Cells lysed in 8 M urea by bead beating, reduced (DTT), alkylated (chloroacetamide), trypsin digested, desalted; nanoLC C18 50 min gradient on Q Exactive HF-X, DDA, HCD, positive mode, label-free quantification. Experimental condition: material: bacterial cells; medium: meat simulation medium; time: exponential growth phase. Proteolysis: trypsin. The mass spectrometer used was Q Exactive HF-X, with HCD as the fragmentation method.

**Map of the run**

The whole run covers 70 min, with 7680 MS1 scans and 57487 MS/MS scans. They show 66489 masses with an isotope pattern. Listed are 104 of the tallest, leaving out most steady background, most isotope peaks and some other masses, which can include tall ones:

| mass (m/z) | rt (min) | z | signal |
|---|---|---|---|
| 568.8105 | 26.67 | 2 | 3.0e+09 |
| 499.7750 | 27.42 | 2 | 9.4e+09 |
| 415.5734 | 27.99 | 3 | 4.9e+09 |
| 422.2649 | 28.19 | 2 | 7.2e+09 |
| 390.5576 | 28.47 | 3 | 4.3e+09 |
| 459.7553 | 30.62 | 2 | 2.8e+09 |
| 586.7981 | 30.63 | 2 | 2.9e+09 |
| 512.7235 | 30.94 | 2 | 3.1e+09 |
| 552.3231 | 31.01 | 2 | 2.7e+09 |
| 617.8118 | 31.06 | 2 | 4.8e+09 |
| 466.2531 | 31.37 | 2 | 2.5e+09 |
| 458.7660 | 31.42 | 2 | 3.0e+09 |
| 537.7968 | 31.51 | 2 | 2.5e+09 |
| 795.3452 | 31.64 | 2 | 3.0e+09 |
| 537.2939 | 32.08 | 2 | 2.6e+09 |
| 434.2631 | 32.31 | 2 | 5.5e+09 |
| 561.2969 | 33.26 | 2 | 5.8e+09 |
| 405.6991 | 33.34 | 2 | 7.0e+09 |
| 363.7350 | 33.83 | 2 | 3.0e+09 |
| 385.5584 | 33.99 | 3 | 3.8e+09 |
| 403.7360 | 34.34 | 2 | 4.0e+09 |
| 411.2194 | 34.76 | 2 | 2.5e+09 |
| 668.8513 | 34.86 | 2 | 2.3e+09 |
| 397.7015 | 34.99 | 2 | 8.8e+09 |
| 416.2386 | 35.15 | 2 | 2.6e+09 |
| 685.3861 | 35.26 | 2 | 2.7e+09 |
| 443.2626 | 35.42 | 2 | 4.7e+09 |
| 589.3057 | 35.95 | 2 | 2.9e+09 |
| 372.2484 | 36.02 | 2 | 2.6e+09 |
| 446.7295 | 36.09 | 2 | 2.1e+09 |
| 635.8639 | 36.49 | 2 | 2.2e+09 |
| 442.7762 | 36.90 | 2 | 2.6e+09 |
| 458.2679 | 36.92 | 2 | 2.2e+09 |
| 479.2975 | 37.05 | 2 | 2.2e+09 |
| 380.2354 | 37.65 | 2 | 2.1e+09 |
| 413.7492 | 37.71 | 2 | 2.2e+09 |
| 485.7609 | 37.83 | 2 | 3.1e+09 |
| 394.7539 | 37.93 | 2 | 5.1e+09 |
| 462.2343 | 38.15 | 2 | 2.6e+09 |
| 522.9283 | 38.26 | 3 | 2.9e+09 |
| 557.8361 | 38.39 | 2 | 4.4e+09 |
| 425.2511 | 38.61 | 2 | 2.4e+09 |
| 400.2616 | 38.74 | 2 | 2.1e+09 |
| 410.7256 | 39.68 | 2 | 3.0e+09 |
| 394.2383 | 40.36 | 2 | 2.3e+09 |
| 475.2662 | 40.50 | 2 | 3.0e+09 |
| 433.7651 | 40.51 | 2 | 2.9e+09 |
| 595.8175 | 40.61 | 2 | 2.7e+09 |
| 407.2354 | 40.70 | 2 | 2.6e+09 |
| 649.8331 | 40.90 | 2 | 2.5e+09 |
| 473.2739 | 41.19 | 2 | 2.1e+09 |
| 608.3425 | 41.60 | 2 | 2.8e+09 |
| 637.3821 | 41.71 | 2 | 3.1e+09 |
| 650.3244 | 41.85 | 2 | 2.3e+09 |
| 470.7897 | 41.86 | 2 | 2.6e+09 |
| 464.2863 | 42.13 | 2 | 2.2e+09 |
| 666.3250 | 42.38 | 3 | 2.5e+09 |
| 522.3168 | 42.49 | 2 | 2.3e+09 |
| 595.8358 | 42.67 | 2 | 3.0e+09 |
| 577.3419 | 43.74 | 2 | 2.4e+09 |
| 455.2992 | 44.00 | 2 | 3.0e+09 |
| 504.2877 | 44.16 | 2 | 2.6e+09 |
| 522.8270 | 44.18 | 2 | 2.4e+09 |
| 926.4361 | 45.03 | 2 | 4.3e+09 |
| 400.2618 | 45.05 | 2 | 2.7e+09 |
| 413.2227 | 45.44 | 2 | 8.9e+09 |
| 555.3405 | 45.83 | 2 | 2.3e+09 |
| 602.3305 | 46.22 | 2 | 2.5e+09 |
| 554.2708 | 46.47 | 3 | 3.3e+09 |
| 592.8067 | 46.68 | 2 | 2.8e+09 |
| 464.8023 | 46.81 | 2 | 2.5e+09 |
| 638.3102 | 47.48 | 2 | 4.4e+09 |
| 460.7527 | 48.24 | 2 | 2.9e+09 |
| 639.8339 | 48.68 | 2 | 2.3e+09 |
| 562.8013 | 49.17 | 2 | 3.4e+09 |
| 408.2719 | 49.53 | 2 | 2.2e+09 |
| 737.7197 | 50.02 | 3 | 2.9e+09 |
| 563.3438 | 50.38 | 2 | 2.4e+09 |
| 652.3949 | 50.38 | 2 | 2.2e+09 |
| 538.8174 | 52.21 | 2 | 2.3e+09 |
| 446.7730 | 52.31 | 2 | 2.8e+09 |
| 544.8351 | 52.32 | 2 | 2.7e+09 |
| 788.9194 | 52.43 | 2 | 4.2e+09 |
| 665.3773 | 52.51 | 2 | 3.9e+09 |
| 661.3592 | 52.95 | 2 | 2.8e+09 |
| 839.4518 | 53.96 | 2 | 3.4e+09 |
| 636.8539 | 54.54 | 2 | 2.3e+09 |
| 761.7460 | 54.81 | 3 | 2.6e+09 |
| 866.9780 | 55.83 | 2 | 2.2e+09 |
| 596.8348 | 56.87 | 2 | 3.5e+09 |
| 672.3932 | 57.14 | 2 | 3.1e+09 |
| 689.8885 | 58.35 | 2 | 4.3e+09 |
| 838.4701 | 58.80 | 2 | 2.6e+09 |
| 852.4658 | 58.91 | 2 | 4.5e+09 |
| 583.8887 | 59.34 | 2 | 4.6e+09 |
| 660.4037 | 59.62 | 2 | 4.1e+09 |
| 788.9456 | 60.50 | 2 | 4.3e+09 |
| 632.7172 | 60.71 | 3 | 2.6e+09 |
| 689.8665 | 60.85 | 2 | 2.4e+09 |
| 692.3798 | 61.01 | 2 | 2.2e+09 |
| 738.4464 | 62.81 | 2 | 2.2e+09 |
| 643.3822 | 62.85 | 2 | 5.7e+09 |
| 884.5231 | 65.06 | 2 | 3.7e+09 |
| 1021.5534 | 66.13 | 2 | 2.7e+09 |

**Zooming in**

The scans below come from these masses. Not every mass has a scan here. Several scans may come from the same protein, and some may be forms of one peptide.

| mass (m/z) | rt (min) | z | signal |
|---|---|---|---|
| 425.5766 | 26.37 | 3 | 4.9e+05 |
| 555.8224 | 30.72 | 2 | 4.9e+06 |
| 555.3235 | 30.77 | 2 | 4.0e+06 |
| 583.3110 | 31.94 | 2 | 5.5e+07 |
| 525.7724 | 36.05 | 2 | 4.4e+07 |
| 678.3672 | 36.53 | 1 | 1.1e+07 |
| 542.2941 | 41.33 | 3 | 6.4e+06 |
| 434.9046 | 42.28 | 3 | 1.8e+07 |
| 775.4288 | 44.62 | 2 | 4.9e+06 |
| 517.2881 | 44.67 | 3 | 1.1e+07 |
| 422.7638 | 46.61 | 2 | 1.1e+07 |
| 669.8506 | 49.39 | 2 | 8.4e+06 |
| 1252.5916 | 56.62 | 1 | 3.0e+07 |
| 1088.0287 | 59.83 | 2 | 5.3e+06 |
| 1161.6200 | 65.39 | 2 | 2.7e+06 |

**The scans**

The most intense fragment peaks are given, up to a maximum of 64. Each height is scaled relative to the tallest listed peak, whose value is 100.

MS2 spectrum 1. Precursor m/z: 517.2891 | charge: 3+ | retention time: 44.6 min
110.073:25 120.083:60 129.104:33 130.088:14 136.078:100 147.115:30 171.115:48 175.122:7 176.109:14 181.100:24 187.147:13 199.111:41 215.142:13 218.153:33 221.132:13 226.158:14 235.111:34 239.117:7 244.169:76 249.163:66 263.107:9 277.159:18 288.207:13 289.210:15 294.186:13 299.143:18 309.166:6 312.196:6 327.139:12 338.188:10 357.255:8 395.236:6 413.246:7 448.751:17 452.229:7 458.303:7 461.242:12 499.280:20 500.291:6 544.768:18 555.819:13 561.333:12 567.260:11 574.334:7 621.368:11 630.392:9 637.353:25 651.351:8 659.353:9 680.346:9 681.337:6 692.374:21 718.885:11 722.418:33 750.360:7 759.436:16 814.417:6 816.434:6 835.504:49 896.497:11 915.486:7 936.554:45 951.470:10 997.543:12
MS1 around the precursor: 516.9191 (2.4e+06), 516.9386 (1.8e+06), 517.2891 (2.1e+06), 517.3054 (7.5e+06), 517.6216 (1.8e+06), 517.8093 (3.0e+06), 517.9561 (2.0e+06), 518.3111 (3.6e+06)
Candidates, best first:
1. IYYLTHEAVLEAK (0.99)
What each peak is: {"110.073": "imm. H", "129.104": "y1-H2O", "130.088": "y1-NH3", "136.078": "imm. Y", "147.115": "y1", "218.153": "y2", "249.163": "a2", "277.159": "b2", "413.246": "EAVL internal", "448.751": "y8(2+)", "499.280": "y9(2+)", "555.819": "y10(2+)", "630.392": "y6", "637.353": "y11(2+)", "718.885": "y12(2+)", "759.436": "y7", "896.497": "y8", "997.543": "y9"}

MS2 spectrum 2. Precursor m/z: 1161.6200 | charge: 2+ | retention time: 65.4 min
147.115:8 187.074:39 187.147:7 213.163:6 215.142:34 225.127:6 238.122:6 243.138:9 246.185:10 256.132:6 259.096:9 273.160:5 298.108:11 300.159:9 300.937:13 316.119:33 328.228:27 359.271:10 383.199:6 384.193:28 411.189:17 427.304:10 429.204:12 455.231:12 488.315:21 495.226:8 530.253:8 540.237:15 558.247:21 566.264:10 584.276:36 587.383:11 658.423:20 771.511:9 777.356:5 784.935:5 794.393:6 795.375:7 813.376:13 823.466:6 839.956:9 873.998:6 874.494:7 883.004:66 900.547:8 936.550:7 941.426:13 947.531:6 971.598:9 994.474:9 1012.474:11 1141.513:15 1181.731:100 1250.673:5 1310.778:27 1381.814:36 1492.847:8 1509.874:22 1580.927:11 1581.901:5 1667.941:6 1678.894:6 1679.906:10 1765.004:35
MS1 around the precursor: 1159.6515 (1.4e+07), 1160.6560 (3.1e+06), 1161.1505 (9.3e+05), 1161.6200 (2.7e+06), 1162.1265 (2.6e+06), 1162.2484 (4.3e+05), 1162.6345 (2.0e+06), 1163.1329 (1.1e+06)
Candidates, best first:
1. ELGEEPSAQAEPLAEIAVEIVK (0.99)
What each peak is: {"147.115": "y1", "187.074": "GE internal", "213.163": "IV internal", "215.142": "a2", "225.127": "b2-H2O", "238.122": "PSA-H2O internal", "243.138": "b2", "246.185": "y2", "256.132": "PSA internal", "259.096": "EE internal", "298.108": "GEE-H2O internal", "300.159": "b3", "316.119": "GEE internal", "359.271": "y3", "384.193": "PSAQ internal", "411.189": "b4-H2O", "429.204": "b4", "455.231": "PSAQA internal", "488.315": "y4", "530.253": "a5", "540.237": "b5-H2O", "558.247": "b5", "584.276": "PSAQAE internal", "587.383": "y5", "658.423": "y6", "771.511": "y7", "813.376": "b8", "873.998": "y17-H2O(2+)", "874.494": "y17-NH3(2+)", "883.004": "y17(2+)", "900.547": "y8", "941.426": "b9", "947.531": "y18(2+)", "971.598": "y9", "994.474": "b10-H2O", "1012.474": "b10", "1141.513": "b11", "1181.731": "y11", "1310.778": "y12", "1381.814": "y13", "1492.847": "y14-NH3", "1509.874": "y14", "1580.927": "y15", "1667.941": "y16", "1765.004": "y17"}

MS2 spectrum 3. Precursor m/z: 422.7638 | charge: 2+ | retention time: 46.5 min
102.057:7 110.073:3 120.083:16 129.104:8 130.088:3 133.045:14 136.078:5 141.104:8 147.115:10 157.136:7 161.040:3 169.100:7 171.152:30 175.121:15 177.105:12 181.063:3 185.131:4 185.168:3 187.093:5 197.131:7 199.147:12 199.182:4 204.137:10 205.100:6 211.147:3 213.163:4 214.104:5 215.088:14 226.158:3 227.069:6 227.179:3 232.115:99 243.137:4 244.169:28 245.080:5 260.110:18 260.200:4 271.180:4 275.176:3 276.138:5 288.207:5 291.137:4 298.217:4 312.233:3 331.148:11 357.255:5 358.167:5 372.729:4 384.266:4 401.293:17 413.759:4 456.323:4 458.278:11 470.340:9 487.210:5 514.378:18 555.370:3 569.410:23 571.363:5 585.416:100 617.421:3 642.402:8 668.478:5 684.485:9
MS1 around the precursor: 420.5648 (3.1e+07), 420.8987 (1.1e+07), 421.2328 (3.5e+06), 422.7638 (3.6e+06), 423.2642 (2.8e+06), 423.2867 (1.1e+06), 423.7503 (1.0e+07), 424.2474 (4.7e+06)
Candidates, best first:
1. C(cam)VAILLR (0.99)
What each peak is: {"133.045": "a1", "157.136": "AI-CO internal", "175.121": "y1", "185.131": "AI internal", "199.182": "IL-CO internal", "227.179": "IL internal", "232.115": "a2", "260.110": "b2", "271.180": "y2-NH3", "288.207": "y2", "298.217": "AIL internal", "331.148": "b3", "384.266": "y3-NH3", "401.293": "y3", "413.759": "p-H2O(2+)", "514.378": "y4", "585.416": "y5", "684.485": "y6"}

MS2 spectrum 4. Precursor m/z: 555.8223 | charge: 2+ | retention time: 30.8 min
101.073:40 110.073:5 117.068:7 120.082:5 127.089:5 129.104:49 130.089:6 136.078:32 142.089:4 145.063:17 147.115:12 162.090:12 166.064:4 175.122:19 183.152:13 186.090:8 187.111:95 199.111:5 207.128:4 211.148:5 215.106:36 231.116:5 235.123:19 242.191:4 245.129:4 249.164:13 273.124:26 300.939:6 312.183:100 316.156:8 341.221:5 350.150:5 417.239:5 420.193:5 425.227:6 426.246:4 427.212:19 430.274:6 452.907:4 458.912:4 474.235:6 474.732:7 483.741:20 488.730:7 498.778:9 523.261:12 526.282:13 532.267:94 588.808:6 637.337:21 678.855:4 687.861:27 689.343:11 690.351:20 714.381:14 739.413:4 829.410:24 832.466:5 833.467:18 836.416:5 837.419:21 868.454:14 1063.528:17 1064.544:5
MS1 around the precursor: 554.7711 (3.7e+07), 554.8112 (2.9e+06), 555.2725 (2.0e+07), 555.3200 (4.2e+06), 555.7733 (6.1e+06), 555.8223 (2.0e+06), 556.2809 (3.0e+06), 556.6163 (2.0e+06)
Candidates, best first:
1. LKENLTTYK picked at isotope +1 (0.70)
What each peak is: {"129.104": "y1-H2O", "130.089": "y1-NH3", "136.078": "imm. Y", "147.115": "y1", "242.191": "b2", "498.778": "y8(2+)", "739.413": "y6", "868.454": "y7"}

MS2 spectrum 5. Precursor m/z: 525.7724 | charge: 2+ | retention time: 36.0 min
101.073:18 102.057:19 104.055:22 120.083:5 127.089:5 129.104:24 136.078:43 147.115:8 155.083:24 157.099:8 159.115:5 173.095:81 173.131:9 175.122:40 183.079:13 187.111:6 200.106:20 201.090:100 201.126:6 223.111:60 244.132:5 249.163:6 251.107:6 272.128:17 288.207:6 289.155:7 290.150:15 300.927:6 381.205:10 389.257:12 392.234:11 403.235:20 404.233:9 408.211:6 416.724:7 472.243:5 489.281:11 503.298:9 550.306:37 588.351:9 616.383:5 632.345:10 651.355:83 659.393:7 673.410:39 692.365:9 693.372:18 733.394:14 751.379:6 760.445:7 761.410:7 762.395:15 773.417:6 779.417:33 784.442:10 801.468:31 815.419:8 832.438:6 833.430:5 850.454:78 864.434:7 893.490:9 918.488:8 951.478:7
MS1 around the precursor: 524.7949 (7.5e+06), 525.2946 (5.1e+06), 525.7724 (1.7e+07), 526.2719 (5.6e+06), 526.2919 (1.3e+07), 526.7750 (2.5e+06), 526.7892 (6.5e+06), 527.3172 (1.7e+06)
Candidates, best first:
1. AEAQTFIDR (0.99)
What each peak is: {"101.073": "imm. Q", "102.057": "imm. E", "120.083": "imm. F", "173.095": "a2", "175.122": "y1", "183.079": "b2-H2O", "200.106": "AQ internal", "201.090": "b2", "244.132": "a3", "272.128": "b3", "290.150": "y2", "381.205": "y6-H2O(2+)", "403.235": "y3", "416.724": "y7-H2O(2+)", "550.306": "y4", "651.355": "y5", "761.410": "y6-H2O", "762.395": "y6-NH3", "779.417": "y6", "832.438": "y7-H2O", "833.430": "y7-NH3", "850.454": "y7"}

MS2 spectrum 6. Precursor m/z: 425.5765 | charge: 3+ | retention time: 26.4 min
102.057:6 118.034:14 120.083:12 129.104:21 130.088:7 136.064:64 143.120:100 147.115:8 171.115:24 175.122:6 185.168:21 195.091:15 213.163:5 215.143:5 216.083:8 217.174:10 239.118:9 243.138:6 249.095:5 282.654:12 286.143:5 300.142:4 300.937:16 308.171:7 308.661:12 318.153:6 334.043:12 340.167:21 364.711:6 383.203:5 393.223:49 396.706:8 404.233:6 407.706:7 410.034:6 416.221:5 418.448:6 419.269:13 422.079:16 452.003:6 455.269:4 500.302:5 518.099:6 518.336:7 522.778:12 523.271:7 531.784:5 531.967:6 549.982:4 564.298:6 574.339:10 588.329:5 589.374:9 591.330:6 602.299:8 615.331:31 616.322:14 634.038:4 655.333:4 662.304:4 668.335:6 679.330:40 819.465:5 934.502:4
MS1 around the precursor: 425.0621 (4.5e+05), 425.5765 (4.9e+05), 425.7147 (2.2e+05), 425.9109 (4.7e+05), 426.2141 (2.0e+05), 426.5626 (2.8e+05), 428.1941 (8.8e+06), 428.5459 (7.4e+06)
Candidates, best first:
1. VLENTEAVSGKK (0.90)
What each peak is: {"102.057": "imm. E", "129.104": "y1-H2O", "130.088": "y1-NH3", "147.115": "y1", "185.168": "a2", "213.163": "b2", "419.269": "y4", "518.336": "y5", "522.778": "y10-H2O(2+)", "523.271": "y10-NH3(2+)", "531.784": "y10(2+)", "588.329": "y11(2+)", "589.374": "y6", "668.335": "b6-H2O", "819.465": "y8"}

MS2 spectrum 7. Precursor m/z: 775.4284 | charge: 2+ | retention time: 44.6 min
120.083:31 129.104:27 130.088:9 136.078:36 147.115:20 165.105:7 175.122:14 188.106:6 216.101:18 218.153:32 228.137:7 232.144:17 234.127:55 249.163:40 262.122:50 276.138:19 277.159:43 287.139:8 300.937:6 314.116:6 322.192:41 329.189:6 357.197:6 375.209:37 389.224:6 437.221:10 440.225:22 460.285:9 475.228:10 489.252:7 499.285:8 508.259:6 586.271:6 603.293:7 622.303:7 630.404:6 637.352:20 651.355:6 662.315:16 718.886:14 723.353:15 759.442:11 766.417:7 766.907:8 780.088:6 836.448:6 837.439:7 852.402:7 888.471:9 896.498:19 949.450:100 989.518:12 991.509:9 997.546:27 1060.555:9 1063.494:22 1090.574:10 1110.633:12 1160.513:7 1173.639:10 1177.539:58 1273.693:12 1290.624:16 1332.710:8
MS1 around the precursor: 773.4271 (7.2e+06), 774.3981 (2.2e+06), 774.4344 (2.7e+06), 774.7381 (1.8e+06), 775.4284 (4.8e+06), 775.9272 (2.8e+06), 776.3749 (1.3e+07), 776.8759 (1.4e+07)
Same neutral mass as scan 1, in a different charge state and at about the same time. The peaks in common include scan 1's b2, y1, y2, y7, y8, y9, y11(2+) and y12(2+).
Candidates, best first:
1. IYYLTHEAVLEAK (0.99)
What each peak is: {"129.104": "y1-H2O", "130.088": "y1-NH3", "136.078": "imm. Y", "147.115": "y1", "218.153": "y2", "249.163": "a2", "277.159": "b2", "329.189": "y3-H2O", "440.225": "b3", "460.285": "y4", "637.352": "y11(2+)", "718.886": "y12(2+)", "759.442": "y7", "766.417": "p-H2O(2+)", "896.498": "y8", "991.509": "b8", "997.546": "y9", "1090.574": "b9", "1110.633": "y10", "1273.693": "y11", "1332.710": "b11"}
Probably co-isolated: NFINNPETNADFR, 2+, precursor 776.37. Ions: y1 175.122, b2 262.122, y2 322.192, b3 375.209, y3 437.221, b4 489.252, y4 508.259, y5 622.303, y6 723.353, y7 852.402, y8 949.450, y9 1063.494, y10 1177.539, y11 1290.624

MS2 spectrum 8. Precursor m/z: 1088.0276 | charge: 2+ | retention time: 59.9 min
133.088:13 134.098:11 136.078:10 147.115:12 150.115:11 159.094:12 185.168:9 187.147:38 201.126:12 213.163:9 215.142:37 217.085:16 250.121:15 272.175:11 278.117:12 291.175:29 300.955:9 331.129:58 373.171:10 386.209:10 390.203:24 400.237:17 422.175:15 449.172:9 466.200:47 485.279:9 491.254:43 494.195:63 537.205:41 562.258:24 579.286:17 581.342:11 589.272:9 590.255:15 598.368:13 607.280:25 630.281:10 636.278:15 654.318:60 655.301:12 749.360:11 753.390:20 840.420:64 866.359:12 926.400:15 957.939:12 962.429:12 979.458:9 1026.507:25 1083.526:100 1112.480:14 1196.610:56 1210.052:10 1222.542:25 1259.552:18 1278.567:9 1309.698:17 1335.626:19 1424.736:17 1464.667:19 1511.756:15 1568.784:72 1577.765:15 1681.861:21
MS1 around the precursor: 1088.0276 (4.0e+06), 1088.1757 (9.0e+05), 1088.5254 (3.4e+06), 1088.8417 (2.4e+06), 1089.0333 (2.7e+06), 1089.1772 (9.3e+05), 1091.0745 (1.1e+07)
Candidates, best first:
1. TDNYLGSDILGWSVYTNEK (0.99)
What each peak is: {"136.078": "imm. Y", "147.115": "y1", "159.094": "imm. W", "217.085": "b2", "250.121": "NY-CO internal", "278.117": "NY internal", "331.129": "b3", "390.203": "y3", "466.200": "a4", "491.254": "y4", "494.195": "b4", "579.286": "a5", "589.272": "b5-H2O", "590.255": "b5-NH3", "607.280": "b5", "654.318": "y5", "753.390": "y6", "840.420": "y7", "866.359": "b8", "962.429": "b9-NH3", "979.458": "b9", "1026.507": "y8", "1083.526": "y9", "1196.610": "y10", "1309.698": "y11", "1335.626": "b12", "1424.736": "y12", "1511.756": "y13", "1568.784": "y14", "1681.861": "y15"}

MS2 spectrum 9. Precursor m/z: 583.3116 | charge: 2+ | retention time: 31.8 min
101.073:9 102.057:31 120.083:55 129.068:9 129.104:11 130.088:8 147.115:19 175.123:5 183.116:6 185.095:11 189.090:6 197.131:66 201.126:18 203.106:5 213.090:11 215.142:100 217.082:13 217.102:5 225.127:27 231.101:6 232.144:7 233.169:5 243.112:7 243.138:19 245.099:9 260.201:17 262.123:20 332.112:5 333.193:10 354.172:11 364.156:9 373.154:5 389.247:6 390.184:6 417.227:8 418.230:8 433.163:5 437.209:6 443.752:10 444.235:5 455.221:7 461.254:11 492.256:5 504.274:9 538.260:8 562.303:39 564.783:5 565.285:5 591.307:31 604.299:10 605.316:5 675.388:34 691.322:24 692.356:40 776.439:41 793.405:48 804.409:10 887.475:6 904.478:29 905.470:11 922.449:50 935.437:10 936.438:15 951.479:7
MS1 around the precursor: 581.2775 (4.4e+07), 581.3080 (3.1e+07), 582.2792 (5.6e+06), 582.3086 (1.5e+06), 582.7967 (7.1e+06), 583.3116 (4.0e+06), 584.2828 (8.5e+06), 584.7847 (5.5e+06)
Candidates, best first:
1. FNQTLTQTGR (0.99)
What each peak is: {"101.073": "imm. Q", "120.083": "imm. F", "175.123": "y1", "232.144": "y2", "245.099": "b2-NH3", "262.123": "b2", "333.193": "y3", "373.154": "b3-NH3", "390.184": "b3", "443.752": "y8-H2O(2+)", "444.235": "y8-NH3(2+)", "461.254": "y4", "562.303": "y5", "675.388": "y6", "776.439": "y7", "887.475": "y8-NH3"}
Probably co-isolated: EIETTSDEIK, 2+, precursor 582.79. Ions: y1 147.115, b2 243.138, y2 260.201, y3 389.247, y4 504.274, y5 591.307, y6 692.356, y7 793.405, y8 922.449

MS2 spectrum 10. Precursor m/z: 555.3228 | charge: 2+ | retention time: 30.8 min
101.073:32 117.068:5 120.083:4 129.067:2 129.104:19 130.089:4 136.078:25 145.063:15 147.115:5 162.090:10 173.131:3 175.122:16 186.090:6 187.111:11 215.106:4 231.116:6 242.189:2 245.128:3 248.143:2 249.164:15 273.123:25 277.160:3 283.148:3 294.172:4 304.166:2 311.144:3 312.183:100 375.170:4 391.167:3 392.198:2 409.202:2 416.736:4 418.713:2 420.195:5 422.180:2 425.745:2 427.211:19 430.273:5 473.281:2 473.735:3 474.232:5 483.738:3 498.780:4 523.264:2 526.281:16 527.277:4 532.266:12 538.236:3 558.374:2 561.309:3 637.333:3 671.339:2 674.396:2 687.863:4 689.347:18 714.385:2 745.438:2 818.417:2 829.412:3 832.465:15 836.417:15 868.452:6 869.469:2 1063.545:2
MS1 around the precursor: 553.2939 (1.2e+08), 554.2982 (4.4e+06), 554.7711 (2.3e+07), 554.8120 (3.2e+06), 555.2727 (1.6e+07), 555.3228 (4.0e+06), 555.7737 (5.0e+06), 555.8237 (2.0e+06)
Candidates, best first:
1. LKENLTTYK (0.90)
What each peak is: {"130.089": "y1-NH3", "136.078": "imm. Y", "147.115": "y1", "242.189": "b2", "498.780": "y8(2+)", "868.452": "y7"}

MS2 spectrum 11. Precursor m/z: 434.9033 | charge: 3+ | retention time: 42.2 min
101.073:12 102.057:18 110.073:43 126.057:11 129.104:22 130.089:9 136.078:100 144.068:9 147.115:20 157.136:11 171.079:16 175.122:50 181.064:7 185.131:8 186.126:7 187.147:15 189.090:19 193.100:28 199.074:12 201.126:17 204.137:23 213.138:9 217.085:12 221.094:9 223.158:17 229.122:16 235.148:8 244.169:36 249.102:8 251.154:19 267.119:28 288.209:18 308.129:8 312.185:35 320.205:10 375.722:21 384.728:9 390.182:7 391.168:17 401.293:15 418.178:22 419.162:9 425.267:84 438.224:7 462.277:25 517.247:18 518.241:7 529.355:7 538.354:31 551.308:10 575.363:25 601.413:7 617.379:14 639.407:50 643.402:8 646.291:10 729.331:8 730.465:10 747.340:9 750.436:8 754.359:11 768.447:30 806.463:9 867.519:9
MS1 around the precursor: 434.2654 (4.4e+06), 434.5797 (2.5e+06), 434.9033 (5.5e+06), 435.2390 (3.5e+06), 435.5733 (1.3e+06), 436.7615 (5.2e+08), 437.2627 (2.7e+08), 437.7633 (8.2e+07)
Candidates, best first:
1. QSGYVETILHR (0.99)
What each peak is: {"101.073": "a1", "102.057": "imm. E", "110.073": "imm. H", "136.078": "imm. Y", "175.122": "y1", "193.100": "GY-CO internal", "199.074": "b2-NH3", "201.126": "VE-CO internal", "213.138": "y3(2+)", "221.094": "GY internal", "223.158": "LH-CO internal", "229.122": "VE internal", "251.154": "LH internal", "308.129": "SGY internal", "312.185": "y2", "320.205": "y5(2+)", "375.722": "y6-H2O(2+)", "384.728": "y6(2+)", "418.178": "b4-H2O", "419.162": "b4-NH3", "425.267": "y3", "517.247": "b5-H2O", "538.354": "y4", "639.407": "y5", "646.291": "b6-H2O", "747.340": "b7-H2O", "750.436": "y6-H2O", "768.447": "y6", "867.519": "y7"}

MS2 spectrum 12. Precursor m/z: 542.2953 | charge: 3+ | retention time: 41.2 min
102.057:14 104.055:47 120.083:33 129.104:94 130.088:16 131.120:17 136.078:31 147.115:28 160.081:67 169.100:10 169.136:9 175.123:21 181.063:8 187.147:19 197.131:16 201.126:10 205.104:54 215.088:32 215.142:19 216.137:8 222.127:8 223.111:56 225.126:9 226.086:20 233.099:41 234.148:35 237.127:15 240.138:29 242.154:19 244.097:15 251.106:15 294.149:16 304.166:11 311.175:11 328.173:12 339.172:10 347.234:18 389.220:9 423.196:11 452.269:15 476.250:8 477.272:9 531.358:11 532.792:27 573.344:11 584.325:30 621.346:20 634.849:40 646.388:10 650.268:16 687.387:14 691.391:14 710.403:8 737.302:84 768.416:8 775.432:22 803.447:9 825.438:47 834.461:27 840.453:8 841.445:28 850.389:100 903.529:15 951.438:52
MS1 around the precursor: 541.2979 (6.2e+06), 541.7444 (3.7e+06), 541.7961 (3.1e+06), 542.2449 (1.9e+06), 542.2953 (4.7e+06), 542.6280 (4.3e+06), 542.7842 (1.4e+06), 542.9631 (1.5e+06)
Candidates, best first:
1. ENLTTYKEDALLSK (0.99)
What each peak is: {"102.057": "a1", "129.104": "y1-H2O", "130.088": "y1-NH3", "136.078": "imm. Y", "147.115": "y1", "216.137": "y2-H2O", "226.086": "b2-H2O", "234.148": "y2", "244.097": "b2", "339.172": "b3-H2O", "347.234": "y3", "452.269": "y8(2+)", "531.358": "y5", "584.325": "y10(2+)", "634.849": "y11(2+)", "646.388": "y6", "691.391": "y12(2+)", "775.432": "y7", "903.529": "y8"}

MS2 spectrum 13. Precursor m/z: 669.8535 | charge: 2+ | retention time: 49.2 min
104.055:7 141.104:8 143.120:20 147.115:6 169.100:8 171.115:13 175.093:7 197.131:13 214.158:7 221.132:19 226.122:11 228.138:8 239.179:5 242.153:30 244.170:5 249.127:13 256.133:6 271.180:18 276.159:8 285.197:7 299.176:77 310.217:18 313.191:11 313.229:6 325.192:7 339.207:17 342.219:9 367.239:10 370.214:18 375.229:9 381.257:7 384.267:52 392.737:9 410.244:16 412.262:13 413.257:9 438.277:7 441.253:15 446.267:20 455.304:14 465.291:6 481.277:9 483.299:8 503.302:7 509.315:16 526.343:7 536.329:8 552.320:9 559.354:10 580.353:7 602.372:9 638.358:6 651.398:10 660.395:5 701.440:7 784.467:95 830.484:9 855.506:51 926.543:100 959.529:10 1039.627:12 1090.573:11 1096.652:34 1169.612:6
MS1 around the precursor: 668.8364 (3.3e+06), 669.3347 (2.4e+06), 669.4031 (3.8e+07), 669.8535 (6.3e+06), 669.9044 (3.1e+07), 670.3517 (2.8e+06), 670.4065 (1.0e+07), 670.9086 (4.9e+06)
Candidates, best first:
1. TFMEEVVVQTR (0.90)
What each peak is: {"104.055": "imm. M", "221.132": "a2", "249.127": "b2", "342.219": "y6-H2O(2+)", "503.302": "y4", "602.372": "y5", "701.440": "y6", "830.484": "y7", "959.529": "y8", "1090.573": "y9"}
Probably co-isolated: AGIGIAAPQIAVEK, 2+, precursor 669.40. Ions: y1 147.115, b3 242.153, y2 276.159, b4 299.176, y3 375.229, b5 412.262, y4 446.267, b6 483.299, y5 559.354, y7 784.467, y8 855.506, y9 926.543, y10 1039.627, y11 1096.652

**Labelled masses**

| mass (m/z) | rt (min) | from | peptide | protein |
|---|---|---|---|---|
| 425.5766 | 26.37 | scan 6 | VLENTEAVSGKK | polA |
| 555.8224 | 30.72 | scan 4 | LKENLTTYK picked at isotope +1 (uncertain) | polA, if the peptide is right |
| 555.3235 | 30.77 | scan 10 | LKENLTTYK | polA |
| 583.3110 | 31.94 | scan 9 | FNQTLTQTGR | polA |
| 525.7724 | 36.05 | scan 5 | AEAQTFIDR | polA |
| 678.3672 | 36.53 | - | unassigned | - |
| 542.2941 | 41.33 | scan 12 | ENLTTYKEDALLSK | polA |
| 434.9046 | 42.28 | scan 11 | QSGYVETILHR | polA |
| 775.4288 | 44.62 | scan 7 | IYYLTHEAVLEAK | polA |
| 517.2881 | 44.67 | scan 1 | IYYLTHEAVLEAK | polA |
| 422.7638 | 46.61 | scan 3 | C(cam)VAILLR | polA |
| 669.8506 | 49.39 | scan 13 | TFMEEVVVQTR | polA |
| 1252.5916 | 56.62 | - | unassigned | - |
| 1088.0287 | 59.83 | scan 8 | TDNYLGSDILGWSVYTNEK | polA |
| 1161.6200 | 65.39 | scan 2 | ELGEEPSAQAEPLAEIAVEIVK | polA |

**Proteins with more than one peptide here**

- Scans 1, 2, 3, 5, 6, 7, 8, 9, 10, 11, 12 and 13: 11 peptides of DNA polymerase I (polA, A0A1D2LXK9). These scans cover residues 216-243, 287-308, 327-358, 379-385, 609-618, 733-741 and 751-772 of its 879 residues. Scan 4 may belong here too.